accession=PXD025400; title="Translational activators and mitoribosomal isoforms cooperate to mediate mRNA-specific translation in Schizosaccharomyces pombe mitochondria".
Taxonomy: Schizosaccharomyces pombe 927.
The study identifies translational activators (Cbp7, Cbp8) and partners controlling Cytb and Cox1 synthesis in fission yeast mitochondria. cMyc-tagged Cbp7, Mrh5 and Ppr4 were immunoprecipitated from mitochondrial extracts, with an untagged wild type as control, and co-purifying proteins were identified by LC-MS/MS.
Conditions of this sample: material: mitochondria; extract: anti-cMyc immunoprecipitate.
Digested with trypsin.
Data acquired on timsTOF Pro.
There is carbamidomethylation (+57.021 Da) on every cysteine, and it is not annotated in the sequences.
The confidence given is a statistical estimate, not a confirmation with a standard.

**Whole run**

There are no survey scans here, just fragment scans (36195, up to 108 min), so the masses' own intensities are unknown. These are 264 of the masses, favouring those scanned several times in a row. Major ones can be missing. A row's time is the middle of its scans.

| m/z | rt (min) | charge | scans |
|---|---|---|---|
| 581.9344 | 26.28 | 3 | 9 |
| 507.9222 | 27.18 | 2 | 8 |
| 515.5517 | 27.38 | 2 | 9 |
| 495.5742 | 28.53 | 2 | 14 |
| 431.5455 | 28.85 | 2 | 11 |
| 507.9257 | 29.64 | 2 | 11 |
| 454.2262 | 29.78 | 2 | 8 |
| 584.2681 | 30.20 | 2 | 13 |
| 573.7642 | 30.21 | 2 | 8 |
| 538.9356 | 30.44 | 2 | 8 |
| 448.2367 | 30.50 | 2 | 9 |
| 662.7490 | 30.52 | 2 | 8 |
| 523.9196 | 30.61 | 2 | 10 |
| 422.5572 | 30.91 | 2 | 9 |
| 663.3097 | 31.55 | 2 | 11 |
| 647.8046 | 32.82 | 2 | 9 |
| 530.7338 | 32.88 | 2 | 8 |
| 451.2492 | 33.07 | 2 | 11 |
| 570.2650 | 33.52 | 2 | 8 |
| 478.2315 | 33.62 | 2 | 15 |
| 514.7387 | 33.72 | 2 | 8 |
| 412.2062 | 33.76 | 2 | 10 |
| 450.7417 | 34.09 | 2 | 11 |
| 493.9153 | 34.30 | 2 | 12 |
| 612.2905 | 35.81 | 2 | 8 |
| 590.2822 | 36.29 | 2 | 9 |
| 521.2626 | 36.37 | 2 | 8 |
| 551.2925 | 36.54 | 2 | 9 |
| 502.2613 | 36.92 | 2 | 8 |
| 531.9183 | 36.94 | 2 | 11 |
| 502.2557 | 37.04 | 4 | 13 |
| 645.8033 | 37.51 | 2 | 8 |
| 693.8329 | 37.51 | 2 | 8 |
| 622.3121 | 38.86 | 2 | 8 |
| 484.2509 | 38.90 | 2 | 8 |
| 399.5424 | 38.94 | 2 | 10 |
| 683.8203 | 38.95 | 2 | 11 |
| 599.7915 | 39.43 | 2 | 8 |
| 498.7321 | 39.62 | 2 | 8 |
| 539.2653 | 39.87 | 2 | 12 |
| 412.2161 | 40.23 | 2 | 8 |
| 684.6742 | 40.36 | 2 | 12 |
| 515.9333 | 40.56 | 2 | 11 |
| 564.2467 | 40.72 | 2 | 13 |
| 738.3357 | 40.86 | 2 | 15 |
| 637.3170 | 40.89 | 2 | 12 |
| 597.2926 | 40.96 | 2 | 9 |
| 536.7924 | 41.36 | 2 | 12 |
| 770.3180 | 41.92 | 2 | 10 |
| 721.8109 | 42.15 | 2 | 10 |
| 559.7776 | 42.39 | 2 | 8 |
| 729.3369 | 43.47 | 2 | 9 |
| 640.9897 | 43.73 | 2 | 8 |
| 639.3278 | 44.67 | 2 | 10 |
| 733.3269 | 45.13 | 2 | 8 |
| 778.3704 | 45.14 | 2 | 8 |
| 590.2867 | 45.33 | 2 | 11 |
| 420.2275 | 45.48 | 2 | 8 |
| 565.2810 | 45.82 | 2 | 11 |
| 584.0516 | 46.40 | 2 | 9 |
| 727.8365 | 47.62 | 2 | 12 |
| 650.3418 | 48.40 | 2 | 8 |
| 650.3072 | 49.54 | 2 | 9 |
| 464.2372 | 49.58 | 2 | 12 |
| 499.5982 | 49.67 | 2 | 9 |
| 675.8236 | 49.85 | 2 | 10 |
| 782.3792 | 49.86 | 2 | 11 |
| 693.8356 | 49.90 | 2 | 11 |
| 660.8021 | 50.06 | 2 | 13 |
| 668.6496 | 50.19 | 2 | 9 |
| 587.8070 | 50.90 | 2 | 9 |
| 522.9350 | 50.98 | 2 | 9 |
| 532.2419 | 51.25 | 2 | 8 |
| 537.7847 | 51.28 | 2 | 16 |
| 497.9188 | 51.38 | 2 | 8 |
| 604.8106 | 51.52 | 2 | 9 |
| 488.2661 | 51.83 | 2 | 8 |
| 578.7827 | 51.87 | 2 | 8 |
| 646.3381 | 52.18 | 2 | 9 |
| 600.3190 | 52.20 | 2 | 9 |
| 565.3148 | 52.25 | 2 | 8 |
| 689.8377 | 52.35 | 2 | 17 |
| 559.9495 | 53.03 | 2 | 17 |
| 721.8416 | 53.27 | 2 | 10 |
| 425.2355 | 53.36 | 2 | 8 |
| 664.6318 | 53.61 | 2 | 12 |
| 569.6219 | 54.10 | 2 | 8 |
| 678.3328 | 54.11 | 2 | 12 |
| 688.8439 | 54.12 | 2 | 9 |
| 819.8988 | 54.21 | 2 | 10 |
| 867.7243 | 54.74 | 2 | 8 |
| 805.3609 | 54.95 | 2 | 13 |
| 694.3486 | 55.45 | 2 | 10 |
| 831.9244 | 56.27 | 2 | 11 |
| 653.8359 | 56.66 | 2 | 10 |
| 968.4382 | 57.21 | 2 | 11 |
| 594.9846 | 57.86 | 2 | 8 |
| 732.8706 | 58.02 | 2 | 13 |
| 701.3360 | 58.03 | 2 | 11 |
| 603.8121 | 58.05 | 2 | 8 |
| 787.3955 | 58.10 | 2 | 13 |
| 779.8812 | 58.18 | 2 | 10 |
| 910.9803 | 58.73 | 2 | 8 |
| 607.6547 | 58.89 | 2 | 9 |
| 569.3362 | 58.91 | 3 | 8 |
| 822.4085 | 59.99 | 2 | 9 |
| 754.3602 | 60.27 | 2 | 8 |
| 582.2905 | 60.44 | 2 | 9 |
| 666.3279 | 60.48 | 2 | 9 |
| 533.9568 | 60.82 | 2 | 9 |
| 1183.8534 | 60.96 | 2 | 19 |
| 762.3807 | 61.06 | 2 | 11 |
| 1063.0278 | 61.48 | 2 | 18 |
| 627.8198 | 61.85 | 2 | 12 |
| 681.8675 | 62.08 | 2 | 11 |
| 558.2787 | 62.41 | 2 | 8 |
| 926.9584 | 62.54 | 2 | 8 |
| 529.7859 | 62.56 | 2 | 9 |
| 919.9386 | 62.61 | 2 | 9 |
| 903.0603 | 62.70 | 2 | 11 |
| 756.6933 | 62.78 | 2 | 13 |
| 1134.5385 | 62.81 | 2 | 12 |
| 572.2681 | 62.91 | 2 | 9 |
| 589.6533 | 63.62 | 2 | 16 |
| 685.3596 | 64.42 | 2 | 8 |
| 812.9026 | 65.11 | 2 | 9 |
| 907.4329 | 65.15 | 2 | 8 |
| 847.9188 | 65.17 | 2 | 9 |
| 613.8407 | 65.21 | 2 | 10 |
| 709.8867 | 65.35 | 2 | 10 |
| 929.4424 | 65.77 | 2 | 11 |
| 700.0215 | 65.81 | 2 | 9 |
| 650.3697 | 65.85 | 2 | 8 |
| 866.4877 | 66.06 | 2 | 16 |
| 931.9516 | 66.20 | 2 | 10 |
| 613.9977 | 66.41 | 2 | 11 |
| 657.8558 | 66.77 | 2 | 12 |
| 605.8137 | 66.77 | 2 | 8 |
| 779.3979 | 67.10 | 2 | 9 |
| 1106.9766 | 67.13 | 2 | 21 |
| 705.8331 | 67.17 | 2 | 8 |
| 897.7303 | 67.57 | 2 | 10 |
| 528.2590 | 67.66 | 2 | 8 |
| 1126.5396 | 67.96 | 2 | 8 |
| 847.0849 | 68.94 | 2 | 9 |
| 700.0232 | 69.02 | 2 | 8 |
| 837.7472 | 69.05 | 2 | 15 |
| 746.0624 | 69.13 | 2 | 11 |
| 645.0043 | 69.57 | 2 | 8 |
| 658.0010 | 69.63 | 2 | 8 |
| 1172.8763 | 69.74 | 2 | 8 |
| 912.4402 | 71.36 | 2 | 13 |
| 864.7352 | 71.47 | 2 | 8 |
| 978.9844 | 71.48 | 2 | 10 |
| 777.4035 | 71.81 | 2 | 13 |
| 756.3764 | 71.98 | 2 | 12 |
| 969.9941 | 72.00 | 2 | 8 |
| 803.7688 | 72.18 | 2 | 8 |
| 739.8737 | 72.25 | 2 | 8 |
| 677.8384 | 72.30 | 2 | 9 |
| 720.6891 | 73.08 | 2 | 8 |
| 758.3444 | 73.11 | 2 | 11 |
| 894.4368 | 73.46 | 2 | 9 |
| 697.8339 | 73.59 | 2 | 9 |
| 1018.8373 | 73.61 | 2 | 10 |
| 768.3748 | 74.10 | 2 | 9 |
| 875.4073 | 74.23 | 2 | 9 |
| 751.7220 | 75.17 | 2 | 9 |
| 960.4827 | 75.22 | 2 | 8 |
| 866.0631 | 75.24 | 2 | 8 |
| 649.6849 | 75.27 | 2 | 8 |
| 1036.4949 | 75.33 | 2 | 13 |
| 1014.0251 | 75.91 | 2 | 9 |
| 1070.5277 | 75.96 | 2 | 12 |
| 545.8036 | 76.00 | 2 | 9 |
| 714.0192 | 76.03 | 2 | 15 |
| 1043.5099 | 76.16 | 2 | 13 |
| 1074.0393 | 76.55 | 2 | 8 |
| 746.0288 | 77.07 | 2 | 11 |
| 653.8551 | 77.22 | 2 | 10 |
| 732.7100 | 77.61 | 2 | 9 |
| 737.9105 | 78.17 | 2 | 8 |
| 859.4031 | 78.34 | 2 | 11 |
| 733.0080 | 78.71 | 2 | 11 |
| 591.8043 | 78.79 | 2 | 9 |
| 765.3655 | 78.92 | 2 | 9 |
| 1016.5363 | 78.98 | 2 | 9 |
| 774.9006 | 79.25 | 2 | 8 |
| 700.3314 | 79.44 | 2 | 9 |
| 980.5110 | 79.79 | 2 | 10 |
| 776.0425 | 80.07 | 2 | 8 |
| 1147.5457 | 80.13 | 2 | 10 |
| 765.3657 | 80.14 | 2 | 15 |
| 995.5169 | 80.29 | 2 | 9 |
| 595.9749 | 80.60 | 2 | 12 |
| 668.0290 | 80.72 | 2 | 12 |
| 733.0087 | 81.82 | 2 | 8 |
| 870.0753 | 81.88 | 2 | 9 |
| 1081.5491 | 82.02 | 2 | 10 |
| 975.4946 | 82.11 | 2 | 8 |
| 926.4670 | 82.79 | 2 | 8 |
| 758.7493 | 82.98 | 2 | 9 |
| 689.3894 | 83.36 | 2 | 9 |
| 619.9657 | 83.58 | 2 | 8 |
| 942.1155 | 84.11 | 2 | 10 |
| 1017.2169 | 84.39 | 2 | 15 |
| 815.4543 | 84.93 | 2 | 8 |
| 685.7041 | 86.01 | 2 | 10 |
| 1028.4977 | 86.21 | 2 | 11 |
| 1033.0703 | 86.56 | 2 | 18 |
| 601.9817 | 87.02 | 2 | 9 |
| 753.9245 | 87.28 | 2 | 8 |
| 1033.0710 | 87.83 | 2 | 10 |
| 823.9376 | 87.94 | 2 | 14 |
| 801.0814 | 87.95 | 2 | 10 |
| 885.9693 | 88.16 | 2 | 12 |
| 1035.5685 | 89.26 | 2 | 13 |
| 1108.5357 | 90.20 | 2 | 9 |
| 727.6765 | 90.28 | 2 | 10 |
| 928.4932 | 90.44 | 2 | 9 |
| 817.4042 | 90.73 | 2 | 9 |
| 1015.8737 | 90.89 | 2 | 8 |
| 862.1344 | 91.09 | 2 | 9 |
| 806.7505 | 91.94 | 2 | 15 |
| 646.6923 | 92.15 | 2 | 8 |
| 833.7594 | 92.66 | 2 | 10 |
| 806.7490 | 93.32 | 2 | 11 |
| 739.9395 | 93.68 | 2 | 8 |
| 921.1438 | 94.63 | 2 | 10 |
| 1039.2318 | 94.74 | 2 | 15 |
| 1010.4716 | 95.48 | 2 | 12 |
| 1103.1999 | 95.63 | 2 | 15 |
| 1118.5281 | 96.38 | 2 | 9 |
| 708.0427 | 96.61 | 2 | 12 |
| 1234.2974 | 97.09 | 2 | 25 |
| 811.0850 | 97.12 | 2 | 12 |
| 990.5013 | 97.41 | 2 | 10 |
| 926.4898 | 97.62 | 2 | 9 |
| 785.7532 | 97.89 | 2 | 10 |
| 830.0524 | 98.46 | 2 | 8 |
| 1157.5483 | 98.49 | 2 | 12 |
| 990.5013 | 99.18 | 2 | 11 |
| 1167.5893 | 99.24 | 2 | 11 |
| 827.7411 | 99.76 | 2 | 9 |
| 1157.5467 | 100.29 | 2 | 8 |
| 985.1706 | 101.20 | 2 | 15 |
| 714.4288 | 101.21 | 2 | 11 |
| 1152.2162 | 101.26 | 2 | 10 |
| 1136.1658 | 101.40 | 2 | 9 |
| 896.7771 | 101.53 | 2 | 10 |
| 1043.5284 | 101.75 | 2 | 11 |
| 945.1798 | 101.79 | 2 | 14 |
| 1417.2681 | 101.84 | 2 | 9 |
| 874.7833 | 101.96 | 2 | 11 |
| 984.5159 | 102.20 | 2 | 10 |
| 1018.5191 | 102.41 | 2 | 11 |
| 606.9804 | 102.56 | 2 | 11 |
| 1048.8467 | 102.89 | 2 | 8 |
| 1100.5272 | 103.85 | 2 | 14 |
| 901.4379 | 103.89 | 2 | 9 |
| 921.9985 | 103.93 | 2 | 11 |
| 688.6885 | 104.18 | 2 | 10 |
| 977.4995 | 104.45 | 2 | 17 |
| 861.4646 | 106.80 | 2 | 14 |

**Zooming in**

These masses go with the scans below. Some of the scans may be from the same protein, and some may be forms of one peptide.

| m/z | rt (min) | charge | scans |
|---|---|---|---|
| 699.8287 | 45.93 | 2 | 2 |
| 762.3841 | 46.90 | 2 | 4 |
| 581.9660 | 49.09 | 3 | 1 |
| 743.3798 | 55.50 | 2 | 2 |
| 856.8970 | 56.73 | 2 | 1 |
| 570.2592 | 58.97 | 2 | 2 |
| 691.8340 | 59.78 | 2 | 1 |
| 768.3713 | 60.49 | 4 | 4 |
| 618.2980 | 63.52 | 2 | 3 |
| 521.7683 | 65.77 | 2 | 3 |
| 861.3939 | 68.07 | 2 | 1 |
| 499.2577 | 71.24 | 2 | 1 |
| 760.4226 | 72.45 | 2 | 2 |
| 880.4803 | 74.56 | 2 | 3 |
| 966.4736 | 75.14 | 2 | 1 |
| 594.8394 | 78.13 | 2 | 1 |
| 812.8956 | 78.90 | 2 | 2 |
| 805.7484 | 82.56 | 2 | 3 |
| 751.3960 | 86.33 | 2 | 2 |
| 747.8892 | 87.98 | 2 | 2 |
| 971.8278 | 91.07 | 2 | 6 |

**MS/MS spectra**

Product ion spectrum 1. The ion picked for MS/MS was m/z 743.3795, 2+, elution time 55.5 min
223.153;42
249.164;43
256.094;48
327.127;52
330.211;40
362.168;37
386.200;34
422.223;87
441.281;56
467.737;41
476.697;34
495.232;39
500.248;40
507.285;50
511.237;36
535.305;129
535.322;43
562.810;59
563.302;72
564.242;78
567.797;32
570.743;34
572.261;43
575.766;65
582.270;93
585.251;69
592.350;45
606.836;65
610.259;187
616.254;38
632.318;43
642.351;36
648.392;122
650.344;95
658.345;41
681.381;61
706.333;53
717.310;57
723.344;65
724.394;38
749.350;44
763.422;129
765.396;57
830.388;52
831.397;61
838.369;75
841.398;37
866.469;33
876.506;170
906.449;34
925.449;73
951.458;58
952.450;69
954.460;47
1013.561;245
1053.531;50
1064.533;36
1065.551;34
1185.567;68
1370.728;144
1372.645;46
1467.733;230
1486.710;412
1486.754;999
Identified fragments: {"y4": 422.223, "y5 +L": 535.305, "y6 +L": 648.392, "y7 +D": 763.422, "y8 +I": 876.506, "y9 +H": 1013.561, "y9^2": 507.285, "y11^2 +AQ": 606.836, "y12^2 +S": 650.344, "y13 +A": 1370.728, "b6": 610.259, "b7 +I": 723.344, "b8 +D": 838.369, "b9 +L": 951.458, "b10 +L": 1064.533, "y10-NH3^2": 562.810, "b3-H2O": 256.094, "b4-H2O": 327.127}
Shortlist:
* DASAQHIDLLSSTK	confident
From: Phosphatidylserine decarboxylase proenzyme 1, mitochondrial (psd1, O14333)

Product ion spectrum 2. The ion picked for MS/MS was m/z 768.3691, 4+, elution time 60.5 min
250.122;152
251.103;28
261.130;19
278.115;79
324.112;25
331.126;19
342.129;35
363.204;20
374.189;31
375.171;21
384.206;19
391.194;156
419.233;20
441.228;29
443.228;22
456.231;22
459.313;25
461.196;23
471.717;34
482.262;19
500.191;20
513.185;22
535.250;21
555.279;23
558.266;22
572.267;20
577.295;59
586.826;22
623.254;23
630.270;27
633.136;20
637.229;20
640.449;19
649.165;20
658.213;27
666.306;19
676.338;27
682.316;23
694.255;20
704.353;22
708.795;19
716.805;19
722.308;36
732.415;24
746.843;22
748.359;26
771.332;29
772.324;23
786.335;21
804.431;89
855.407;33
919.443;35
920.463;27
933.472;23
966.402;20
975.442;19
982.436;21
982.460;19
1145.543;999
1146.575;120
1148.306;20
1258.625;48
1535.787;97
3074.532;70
Identified fragments: none made
Shortlist: no confident match

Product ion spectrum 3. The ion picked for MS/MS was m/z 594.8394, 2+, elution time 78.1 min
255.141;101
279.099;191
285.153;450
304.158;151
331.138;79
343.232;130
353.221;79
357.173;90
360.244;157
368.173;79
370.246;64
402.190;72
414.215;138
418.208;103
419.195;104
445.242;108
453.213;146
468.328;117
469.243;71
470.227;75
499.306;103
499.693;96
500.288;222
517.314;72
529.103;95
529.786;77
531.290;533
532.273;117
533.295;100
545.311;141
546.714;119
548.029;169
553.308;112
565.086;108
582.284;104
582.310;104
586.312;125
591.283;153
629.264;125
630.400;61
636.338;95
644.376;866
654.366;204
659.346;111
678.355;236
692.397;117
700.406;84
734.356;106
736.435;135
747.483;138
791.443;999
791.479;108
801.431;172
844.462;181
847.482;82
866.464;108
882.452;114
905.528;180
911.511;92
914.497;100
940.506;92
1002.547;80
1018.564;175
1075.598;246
Identified fragments: {"y2 +ER": 304.158, "y3 +N": 418.208, "y4 +L": 531.290, "y5 +I": 644.376, "y6 +F": 791.443, "y8 +NL": 1018.564, "y9 +G": 1075.598, "b3 +LGN": 285.153, "b5 +LF": 545.311, "y9-NH3^2": 529.786, "a5": 517.314}
Shortlist:
* LGNLFILNER	confident
From: Phosphatidylserine decarboxylase proenzyme 1, mitochondrial (psd1, O14333)

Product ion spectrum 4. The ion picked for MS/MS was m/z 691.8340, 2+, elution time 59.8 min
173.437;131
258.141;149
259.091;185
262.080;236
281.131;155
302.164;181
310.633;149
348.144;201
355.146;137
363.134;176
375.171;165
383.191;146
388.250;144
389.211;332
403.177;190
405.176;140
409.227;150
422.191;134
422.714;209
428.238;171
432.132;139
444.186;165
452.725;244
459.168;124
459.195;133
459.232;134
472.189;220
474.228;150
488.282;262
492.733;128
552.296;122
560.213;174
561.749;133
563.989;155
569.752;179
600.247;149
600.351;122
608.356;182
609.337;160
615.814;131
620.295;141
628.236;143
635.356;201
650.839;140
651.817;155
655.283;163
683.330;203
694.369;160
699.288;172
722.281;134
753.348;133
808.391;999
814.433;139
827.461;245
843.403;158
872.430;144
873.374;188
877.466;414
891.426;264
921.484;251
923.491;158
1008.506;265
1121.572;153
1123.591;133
Identified fragments: {"y3 +NQK": 389.211, "y4 +V": 488.282, "y5 +F": 635.356, "y7 +NQ": 877.466, "y8 +M": 1008.506, "y9 +L": 1121.572, "b2 +TC": 262.080, "b3 +L": 375.171, "y2-NH3": 258.141, "precursor-NH3^2": 683.330}
Shortlist:
* TCLMNQFVNQK	confident
From: Ypt/Rab-type GTPase ypt71 (ypt71, Q9HDY0)

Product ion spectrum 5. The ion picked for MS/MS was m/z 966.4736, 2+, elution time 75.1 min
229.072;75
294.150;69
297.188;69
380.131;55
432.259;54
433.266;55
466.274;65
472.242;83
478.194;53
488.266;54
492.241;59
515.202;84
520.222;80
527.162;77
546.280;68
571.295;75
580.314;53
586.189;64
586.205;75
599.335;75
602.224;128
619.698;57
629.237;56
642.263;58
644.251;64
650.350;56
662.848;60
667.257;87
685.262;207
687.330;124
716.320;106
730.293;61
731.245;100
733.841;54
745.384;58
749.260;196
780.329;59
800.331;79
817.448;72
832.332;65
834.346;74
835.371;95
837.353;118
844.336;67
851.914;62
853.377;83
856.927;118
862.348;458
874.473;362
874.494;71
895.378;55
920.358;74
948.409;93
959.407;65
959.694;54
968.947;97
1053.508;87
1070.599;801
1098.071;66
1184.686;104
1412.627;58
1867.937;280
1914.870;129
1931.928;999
Identified fragments: {"y4": 432.259, "y8": 817.448, "y9 +G": 874.473, "y11 +PV": 1070.599, "b4": 515.202, "b5 +S": 602.224, "b6 +M[+15.9949]": 749.260, "b7 +I": 862.348, "b8 +P": 959.407, "b6-CH4SO": 685.262, "b6-H2O": 731.245, "b7-H2O": 844.336, "precursor": 1931.928}
Shortlist:
* YGFM[+15.9949]SM[+15.9949]IPVGATNVGSIR	probable
From: Phosphatidylserine decarboxylase proenzyme 1, mitochondrial (psd1, O14333)

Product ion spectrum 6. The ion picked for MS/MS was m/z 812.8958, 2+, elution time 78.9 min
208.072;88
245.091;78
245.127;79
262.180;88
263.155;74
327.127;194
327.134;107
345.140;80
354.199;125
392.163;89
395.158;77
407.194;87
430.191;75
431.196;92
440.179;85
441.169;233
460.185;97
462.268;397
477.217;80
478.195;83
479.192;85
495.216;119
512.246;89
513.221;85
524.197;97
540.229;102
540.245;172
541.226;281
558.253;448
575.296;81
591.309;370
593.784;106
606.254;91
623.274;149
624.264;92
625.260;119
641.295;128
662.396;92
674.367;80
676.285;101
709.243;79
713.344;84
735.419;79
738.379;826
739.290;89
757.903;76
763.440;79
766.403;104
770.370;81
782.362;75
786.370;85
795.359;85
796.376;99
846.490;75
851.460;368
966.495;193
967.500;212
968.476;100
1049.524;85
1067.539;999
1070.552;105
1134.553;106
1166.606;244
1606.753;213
Identified fragments: {"y4": 462.268, "y5 +E": 591.309, "y6 +F": 738.379, "y7 +L": 851.460, "y8 +D": 966.495, "y9 +T": 1067.539, "y10 +V": 1166.606, "b3 +ENT": 345.140, "b5 +NV": 558.253, "y2-NH3": 245.127, "y9-H2O": 1049.524, "y10-NH3^2": 575.296, "b3-H2O": 327.127, "b4-H2O": 441.169, "b5-H2O": 540.245, "b5-NH3": 541.226, "b6-H2O": 641.295, "internal-NVTD": 430.191, "y8+i": 967.500}
Shortlist:
* ENTNVTDLFETVSR	confident
From: Ypt/Rab-type GTPase ypt71 (ypt71, Q9HDY0)

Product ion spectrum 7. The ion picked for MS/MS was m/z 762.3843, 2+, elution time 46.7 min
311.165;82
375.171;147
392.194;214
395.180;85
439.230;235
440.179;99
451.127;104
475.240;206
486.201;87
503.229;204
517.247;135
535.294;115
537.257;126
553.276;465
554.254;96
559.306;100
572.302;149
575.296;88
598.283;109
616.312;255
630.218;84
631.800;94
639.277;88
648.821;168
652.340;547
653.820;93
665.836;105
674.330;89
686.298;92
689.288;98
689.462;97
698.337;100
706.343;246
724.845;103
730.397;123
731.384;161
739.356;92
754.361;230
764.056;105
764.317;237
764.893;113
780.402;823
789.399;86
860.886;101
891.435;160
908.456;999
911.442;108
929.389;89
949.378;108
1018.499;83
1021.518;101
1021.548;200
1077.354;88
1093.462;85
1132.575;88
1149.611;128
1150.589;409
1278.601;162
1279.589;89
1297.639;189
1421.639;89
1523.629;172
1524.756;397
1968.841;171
Identified fragments: {"y3 +TYR": 439.230, "y4 +N": 553.276, "y5 +V": 652.340, "y6 +Q": 780.402, "y7 +Q": 908.456, "y8 +I": 1021.548, "y9 +Q": 1149.611, "y9^2": 575.296, "y10^2 +M[+15.9949]": 648.821, "b3 +INM[+15.9949]": 375.171, "b4 +Q": 503.229, "b5 +I": 616.312, "y7-NH3": 891.435, "y9-NH3": 1132.575, "b4-NH3": 486.201, "internal-M[+15.9949]QIQ": 517.247}
Shortlist:
* INM[+15.9949]QIQQVNTYR	confident
From: Nucleoporin nup44 (nup44, O42963)

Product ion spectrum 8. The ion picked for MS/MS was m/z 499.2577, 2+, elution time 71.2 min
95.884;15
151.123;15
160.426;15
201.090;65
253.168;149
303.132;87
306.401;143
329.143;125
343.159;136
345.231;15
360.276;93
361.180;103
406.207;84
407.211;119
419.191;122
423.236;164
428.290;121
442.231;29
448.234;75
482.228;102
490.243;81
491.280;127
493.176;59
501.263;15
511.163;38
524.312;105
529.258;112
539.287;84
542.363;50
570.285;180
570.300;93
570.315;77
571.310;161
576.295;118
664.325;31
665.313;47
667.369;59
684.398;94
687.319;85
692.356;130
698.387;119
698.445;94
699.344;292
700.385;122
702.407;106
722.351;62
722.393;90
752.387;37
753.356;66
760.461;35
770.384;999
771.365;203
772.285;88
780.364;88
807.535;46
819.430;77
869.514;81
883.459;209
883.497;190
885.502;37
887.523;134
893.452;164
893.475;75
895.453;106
Identified fragments: {"y3 +FTR": 423.236, "y4 +F": 570.300, "y5 +E": 699.344, "y6 +A": 770.384, "y7 +L": 883.459, "y7^2": 442.231, "b6": 722.351, "y3-NH3": 406.207, "y6-H2O": 752.387, "y6-NH3": 753.356}
Shortlist:
* NLAEFFTR	confident
From: Phosphatidylserine decarboxylase proenzyme 1, mitochondrial (psd1, O14333)

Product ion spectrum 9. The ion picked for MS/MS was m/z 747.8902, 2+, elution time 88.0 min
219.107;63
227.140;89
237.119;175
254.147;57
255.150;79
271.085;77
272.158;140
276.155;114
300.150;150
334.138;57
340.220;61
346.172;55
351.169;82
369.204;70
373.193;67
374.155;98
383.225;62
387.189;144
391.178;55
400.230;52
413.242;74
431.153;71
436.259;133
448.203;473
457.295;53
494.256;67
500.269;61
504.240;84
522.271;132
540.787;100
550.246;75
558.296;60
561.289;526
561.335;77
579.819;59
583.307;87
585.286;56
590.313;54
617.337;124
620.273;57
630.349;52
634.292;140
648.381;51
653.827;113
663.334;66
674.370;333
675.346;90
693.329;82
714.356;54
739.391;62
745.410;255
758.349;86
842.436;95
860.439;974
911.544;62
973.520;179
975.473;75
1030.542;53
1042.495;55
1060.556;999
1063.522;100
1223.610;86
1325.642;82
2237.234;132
Identified fragments: {"y2 +EK": 276.155, "y3 +D": 391.178, "y4 +G": 448.203, "y5 +L": 561.289, "y6 +L": 674.370, "y7 +A": 745.410, "y8 +D": 860.439, "y9 +L": 973.520, "y10 +S": 1060.556, "y11 +Y": 1223.610, "b3 +GIT": 272.158, "y3-NH3": 374.155, "y8-H2O": 842.436, "y10-NH3^2": 522.271, "y12-H2O^2": 653.827, "b3-H2O": 254.147, "b5-H2O": 504.240, "b6-H2O": 617.337, "internal-SLDA": 387.189, "internal-LDAL": 413.242}
Shortlist:
* GITYSLDALLGDEK	confident
From: Phosphatidylserine decarboxylase proenzyme 1, mitochondrial (psd1, O14333)

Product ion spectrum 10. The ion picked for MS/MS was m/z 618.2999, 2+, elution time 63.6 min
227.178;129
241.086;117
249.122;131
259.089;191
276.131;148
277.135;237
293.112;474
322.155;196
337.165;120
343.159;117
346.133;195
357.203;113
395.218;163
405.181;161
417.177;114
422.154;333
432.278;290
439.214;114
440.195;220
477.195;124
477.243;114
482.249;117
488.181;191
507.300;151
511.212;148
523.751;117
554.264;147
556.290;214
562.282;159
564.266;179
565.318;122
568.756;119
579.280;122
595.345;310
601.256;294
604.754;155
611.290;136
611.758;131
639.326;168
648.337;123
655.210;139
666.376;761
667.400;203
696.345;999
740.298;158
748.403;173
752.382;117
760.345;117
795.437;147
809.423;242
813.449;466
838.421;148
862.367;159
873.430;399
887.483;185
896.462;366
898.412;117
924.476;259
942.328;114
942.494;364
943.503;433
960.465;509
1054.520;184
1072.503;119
Identified fragments: {"y4": 556.290, "y6 +GM[+15.9949]": 760.345, "y7 +L": 873.430, "y8 +S": 960.465, "b2 +FQ": 276.131, "b8": 898.412, "y5-CH4SO": 639.326, "y6-CH4SO": 696.345, "y8-CH4SO": 896.462}
Shortlist:
* FQSLGM[+15.9949]AFYR	probable
From: Ypt/Rab-type GTPase ypt71 (ypt71, Q9HDY0)
Further peaks fit a co-eluting peptide: YEEFAYATLK, charge 2, m/z 617.80; its peaks: b2 293.112, b3 422.154, y5 595.345, y7 813.449, y8 942.494

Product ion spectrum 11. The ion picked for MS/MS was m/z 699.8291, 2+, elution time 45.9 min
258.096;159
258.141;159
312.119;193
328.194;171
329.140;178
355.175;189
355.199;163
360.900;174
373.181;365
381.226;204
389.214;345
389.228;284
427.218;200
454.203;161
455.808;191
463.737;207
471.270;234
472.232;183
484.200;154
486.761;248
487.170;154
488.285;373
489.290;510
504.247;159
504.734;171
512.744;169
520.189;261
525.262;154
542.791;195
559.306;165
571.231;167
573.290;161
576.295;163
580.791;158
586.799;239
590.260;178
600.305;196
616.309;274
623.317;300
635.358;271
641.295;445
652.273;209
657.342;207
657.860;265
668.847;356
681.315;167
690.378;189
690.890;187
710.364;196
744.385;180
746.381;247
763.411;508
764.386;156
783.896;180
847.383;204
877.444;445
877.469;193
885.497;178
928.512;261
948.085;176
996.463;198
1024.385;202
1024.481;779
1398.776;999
Compared with scan 4, the neutral mass is about 15.99 Da heavier. The peaks in common include scan 4's y3, y4 and y5. Moved by the same mass: scan 4's y8 to 1024.481.
Identified fragments: {"y3 +NQK": 389.214, "y4 +V": 488.285, "y5 +F": 635.358, "y6 +Q": 763.411, "y7 +N": 877.444, "y8 +M[+15.9949]": 1024.481, "y8^2": 512.744, "y2-NH3": 258.141, "y6-NH3": 746.381}
Shortlist:
* TCLM[+15.9949]NQFVNQK	confident
From: Ypt/Rab-type GTPase ypt71 (ypt71, Q9HDY0)

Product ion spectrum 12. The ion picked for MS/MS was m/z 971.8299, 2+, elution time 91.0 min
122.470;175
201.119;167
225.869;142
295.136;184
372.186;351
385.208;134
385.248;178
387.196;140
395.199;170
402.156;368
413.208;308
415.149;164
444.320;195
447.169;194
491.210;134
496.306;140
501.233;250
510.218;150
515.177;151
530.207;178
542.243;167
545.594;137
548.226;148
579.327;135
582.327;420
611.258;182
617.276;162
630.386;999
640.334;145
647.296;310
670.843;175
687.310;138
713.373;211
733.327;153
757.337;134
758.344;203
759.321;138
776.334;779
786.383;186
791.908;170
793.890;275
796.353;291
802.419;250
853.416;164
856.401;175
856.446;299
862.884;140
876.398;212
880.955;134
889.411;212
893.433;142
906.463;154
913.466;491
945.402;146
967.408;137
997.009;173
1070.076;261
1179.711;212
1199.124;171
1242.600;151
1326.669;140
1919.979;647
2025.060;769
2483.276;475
Identified fragments: none made
Shortlist: no confident match

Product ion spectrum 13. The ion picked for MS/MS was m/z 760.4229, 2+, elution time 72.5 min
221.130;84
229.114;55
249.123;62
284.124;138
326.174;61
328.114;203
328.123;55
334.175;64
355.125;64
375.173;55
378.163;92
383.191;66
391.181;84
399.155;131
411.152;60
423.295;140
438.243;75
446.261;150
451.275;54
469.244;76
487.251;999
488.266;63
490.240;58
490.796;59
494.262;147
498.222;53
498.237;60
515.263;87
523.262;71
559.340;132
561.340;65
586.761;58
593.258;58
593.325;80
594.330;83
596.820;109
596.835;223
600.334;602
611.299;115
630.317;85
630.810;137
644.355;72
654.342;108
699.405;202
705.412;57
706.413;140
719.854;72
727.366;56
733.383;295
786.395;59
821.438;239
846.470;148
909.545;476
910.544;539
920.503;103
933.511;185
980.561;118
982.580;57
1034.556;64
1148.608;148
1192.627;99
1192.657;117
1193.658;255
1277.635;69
Identified fragments: {"y5": 487.251, "y6 +I": 600.334, "y7 +V": 699.405, "y9 +PI": 909.545, "y10 +A": 980.561, "y10^2": 490.796, "y12 +PD": 1192.657, "y12^2": 596.835, "y13^2 +D": 654.342, "b6": 611.299, "b8 +PI": 821.438, "b9 +V": 920.503, "y5-H2O": 469.244, "y9-H2O^2": 446.261, "internal-PDA": 284.124, "internal-DPD": 328.114, "internal-PIVI": 423.295, "internal-PDAPI": 494.262, "internal-PDAPIV": 593.325, "y9+i": 910.544}
Shortlist:
* VIDPDAPIVIPADGK	confident
From: Phosphatidylserine decarboxylase proenzyme 1, mitochondrial (psd1, O14333)

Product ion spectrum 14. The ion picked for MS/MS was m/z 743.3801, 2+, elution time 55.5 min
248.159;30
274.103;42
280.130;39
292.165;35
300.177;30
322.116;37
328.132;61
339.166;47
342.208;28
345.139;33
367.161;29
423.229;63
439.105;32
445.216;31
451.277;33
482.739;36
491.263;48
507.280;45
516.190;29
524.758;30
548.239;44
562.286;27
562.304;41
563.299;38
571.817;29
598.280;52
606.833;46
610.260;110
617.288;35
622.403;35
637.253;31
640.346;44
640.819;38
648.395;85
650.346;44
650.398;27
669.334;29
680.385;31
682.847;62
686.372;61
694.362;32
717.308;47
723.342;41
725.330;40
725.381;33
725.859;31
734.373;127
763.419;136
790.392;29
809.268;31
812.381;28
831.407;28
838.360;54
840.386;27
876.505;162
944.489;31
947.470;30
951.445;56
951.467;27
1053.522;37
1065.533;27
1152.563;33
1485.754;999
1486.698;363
The same precursor as scan 1 and at about the same time. Recurring here: that scan's b8, b9, y6, y7, y8, y9^2, y11^2 and y12^2.
Identified fragments: {"y2 +TK": 248.159, "y6": 648.395, "y7 +D": 763.419, "y8 +I": 876.505, "y9^2 +H": 507.280, "y11^2 +AQ": 606.833, "y12^2 +S": 650.346, "b3 +DAS": 274.103, "b4 +A": 345.139, "b6 +QH": 610.260, "b7 +I": 723.342, "b8 +D": 838.360, "b9 +L": 951.445, "y10-H2O^2": 562.304, "precursor-H2O^2": 734.373, "precursor": 1485.754}
Shortlist:
* DASAQHIDLLSSTK	confident
From: Phosphatidylserine decarboxylase proenzyme 1, mitochondrial (psd1, O14333)

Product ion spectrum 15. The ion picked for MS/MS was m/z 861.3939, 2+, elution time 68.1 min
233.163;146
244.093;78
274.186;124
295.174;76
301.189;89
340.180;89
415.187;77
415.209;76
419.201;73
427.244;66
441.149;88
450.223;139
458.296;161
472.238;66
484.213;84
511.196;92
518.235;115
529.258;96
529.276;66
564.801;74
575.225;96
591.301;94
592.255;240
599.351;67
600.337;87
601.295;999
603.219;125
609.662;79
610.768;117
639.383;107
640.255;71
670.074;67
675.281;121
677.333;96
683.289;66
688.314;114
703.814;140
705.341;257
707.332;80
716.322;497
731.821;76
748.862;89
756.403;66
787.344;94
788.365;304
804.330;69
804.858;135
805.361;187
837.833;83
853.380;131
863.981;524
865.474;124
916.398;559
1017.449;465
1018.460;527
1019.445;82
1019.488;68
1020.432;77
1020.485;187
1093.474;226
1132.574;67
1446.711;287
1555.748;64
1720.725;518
Identified fragments: {"y2 +VR": 274.186, "y5 +PDD": 601.295, "y6 +D": 716.322, "y8 +EA": 916.398, "y9 +T": 1017.449, "y14^2": 804.858, "b5": 592.255, "b6 +L": 705.341, "b5-NH3": 575.225, "b6-NH3": 688.314, "b7-H2O": 788.365, "a2": 233.163, "y14^2+i": 805.361, "y9+i": 1018.460}
Shortlist:
* IFGCNLTEADPDDVR	confident
From: Phosphatidylserine decarboxylase proenzyme 1, mitochondrial (psd1, O14333)

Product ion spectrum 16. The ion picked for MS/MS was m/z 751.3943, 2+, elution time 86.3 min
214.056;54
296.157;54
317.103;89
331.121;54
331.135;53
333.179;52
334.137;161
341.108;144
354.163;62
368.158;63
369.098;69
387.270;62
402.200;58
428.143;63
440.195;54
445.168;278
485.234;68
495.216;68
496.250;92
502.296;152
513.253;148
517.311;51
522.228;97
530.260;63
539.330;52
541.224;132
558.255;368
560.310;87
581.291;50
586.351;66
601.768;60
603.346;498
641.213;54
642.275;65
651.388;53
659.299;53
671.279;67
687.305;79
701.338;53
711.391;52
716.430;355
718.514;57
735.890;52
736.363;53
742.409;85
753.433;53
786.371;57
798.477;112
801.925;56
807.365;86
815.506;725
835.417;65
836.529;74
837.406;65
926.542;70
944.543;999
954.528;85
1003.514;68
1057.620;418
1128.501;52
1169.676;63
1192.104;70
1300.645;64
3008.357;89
Identified fragments: {"y3 +VLR": 387.270, "y4 +D": 502.296, "y5 +T": 603.346, "y6 +I": 716.430, "y7 +V": 815.506, "y8 +E": 944.543, "y9 +L": 1057.620, "b3 +NSD": 317.103, "b4 +Q": 445.168, "b5 +L": 558.255, "b6 +E": 687.305, "b7 +V": 786.371, "y7-NH3": 798.477, "y8-H2O": 926.542, "b4-NH3": 428.143, "b5-NH3": 541.224, "a5": 530.260, "a6": 659.299}
Shortlist:
* NSDQLEVITDVLR	confident
From: Nucleoporin nup44 (nup44, O42963)

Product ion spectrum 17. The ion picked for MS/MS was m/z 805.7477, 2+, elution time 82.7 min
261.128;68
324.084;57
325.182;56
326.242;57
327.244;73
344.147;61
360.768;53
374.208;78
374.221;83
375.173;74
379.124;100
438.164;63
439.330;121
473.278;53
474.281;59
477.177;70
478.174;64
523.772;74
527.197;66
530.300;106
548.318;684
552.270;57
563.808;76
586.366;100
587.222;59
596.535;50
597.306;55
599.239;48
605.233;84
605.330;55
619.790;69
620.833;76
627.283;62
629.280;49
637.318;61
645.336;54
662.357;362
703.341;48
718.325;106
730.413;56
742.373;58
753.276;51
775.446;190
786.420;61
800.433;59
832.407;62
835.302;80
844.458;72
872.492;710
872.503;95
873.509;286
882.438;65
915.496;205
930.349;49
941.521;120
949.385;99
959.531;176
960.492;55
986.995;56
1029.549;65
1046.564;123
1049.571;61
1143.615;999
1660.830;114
Identified fragments: none made
Shortlist: no peptide assigned

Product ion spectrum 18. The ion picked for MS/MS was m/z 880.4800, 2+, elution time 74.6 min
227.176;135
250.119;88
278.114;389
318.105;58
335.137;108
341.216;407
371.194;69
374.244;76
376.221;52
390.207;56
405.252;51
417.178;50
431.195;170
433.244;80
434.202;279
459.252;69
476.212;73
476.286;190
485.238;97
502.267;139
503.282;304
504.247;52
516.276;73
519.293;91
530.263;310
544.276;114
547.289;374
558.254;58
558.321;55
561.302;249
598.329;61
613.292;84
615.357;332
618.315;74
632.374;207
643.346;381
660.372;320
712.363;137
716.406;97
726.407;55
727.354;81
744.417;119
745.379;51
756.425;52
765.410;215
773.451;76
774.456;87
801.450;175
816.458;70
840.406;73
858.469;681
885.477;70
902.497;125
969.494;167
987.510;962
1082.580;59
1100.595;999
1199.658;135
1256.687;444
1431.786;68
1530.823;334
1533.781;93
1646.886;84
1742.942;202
Identified fragments: {"y3 +QVK": 374.244, "y4 +E": 503.282, "y6 +QL": 744.417, "y7 +G": 801.450, "y8 +G": 858.469, "y9 +E": 987.510, "y10 +I": 1100.595, "y11 +V": 1199.658, "y12 +G": 1256.687, "y14 +NY": 1533.781, "y15 +L": 1646.886, "b2 +IL": 227.176, "b3 +N": 341.216, "b5 +YG": 561.302, "b6 +V": 660.372, "b7 +I": 773.451, "b8 +E": 902.497, "y6-H2O": 726.407, "y9-H2O": 969.494, "y10-H2O": 1082.580, "b5-NH3": 544.276, "b6-NH3": 643.346, "b7-NH3": 756.425, "b8-NH3": 885.477, "a6": 632.374, "internal-NY-CO": 250.119, "internal-NY": 278.114, "internal-NYG": 335.137, "internal-QLE": 371.194, "internal-YGVI": 433.244, "internal-NYGV": 434.202}
Shortlist:
* ILNYGVIEGGQLEQVK	confident
From: Phosphatidylserine decarboxylase proenzyme 1, mitochondrial (psd1, O14333)

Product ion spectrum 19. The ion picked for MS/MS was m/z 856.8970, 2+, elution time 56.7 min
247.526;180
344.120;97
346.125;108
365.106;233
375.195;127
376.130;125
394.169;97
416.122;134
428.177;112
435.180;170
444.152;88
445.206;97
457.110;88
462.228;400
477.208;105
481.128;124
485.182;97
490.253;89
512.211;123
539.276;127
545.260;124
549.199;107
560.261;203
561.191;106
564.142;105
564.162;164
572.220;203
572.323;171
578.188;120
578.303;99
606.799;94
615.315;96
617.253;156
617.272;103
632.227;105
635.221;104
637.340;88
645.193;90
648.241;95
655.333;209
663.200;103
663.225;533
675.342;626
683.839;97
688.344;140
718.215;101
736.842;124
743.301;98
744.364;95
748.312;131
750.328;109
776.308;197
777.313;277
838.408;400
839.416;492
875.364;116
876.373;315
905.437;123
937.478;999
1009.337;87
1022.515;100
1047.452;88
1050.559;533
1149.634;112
Identified fragments: {"y4": 462.228, "y6 +NV": 675.342, "y7 +Y": 838.408, "y8 +V": 937.478, "y9 +I": 1050.559, "y10 +V": 1149.634, "y11^2 +C": 655.333, "b5": 564.162, "b6 +V": 663.225, "b7 +I": 776.308, "b8 +V": 875.364, "y4-NH3": 445.206, "a7": 748.312}
Shortlist:
* GADCCVIVYNVNNSK	confident
From: Ypt/Rab-type GTPase ypt71 (ypt71, Q9HDY0)

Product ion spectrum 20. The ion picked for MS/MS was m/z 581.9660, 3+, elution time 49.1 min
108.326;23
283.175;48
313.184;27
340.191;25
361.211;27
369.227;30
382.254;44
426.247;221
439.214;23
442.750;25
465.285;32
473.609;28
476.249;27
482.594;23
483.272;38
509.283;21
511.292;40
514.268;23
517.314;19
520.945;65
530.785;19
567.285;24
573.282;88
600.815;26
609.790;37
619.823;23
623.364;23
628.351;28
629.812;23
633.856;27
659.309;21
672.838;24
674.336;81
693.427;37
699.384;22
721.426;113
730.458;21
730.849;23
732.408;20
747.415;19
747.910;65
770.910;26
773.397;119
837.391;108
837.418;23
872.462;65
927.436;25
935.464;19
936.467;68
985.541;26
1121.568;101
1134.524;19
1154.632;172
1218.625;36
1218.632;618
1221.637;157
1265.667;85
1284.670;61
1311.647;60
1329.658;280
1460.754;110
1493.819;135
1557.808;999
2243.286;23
Identified fragments: none made
Shortlist: not identified

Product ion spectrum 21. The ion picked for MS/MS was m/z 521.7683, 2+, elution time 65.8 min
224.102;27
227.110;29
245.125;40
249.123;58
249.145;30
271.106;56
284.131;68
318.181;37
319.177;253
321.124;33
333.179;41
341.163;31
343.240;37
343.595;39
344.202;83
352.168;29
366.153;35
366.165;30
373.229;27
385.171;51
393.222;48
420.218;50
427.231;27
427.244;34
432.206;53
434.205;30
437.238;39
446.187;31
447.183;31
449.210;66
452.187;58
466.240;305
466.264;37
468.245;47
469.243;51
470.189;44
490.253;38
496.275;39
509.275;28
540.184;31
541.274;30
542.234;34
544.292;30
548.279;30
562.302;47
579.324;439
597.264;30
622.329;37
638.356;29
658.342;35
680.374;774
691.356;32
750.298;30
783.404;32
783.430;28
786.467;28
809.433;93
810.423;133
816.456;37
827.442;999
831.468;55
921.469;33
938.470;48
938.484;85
Identified fragments: {"y3 +GSR": 319.177, "y4 +F": 466.240, "y5 +L": 579.324, "y6 +T": 680.374, "y7 +F": 827.442, "y2-NH3": 245.125, "y4-NH3": 449.210, "y5-NH3": 562.302, "y7-H2O": 809.433, "y7-NH3": 810.423, "y8-NH3": 938.470, "y8-H2O^2": 469.243, "b4-NH3": 447.183, "internal-FT": 249.123, "internal-LFG": 318.181, "internal-FTLF": 509.275}
Shortlist:
* SQFTLFGSR	confident
From: Phosphatidylserine decarboxylase proenzyme 1, mitochondrial (psd1, O14333)

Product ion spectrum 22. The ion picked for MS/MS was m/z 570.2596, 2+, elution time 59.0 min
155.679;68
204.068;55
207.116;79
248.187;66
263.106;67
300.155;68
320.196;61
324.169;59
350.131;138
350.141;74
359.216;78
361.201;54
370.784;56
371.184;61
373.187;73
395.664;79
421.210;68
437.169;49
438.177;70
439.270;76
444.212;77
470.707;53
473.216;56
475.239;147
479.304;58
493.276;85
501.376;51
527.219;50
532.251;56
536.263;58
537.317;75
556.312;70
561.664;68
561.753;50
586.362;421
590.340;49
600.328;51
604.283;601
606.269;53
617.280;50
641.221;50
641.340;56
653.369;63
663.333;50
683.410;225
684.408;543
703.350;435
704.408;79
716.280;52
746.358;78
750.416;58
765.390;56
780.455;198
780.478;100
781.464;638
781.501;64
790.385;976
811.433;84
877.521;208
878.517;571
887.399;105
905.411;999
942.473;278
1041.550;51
Identified fragments: {"y2 +WR": 361.201, "y3 +N": 475.239, "y4 +E": 604.283, "y5 +V": 703.350, "y6 +S": 790.385, "y7 +D": 905.411, "b3 +SFD": 350.131, "b4 +S": 437.169, "y7-H2O": 887.399, "y7-H2O^2": 444.212, "a2": 207.116, "precursor-NH3^2": 561.753}
Shortlist:
* SFDSVENWR	confident
From: Ypt/Rab-type GTPase ypt71 (ypt71, Q9HDY0)

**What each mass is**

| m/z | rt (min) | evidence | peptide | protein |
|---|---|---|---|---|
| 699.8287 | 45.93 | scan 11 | TCLM[+15.9949]NQFVNQK | ypt71 |
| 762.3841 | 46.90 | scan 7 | INM[+15.9949]QIQQVNTYR | nup44 |
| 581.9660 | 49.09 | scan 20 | unknown | - |
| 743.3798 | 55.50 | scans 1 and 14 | DASAQHIDLLSSTK | psd1 |
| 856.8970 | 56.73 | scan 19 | GADCCVIVYNVNNSK | ypt71 |
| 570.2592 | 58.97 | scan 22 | SFDSVENWR | ypt71 |
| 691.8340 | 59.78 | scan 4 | TCLMNQFVNQK | ypt71 |
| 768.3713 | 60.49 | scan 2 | unknown | - |
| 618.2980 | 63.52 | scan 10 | FQSLGM[+15.9949]AFYR | ypt71 |
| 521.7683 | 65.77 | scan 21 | SQFTLFGSR | psd1 |
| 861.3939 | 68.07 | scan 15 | IFGCNLTEADPDDVR | psd1 |
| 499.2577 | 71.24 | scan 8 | NLAEFFTR | psd1 |
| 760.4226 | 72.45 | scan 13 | VIDPDAPIVIPADGK | psd1 |
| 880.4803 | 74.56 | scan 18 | ILNYGVIEGGQLEQVK | psd1 |
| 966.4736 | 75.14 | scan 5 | YGFM[+15.9949]SM[+15.9949]IPVGATNVGSIR | psd1 |
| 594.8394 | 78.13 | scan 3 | LGNLFILNER | psd1 |
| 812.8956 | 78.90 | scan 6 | ENTNVTDLFETVSR | ypt71 |
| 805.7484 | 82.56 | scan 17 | unknown | - |
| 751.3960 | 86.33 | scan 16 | NSDQLEVITDVLR | nup44 |
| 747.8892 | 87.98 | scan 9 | GITYSLDALLGDEK | psd1 |
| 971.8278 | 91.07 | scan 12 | unknown | - |

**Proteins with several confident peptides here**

- Scans 1, 3, 5, 8, 9, 13, 14, 15, 18 and 21: 9 peptides of Phosphatidylserine decarboxylase proenzyme 1, mitochondrial (psd1, O14333). These scans cover residues 112-126, 130-137, 145-189, 240-253, 258-266, 315-324 and 333-350 of its 437 residues.
- Scans 4, 6, 10, 11, 19 and 22: 5 peptides of Ypt/Rab-type GTPase ypt71 (ypt71, Q9HDY0). These scans cover residues 22-32, 70-103 and 161-174 of its 208 residues.
- Scans 7 and 16: 2 peptides of Nucleoporin nup44 (nup44, O42963). These scans cover residues 230-241 and 358-370 of its 403 residues.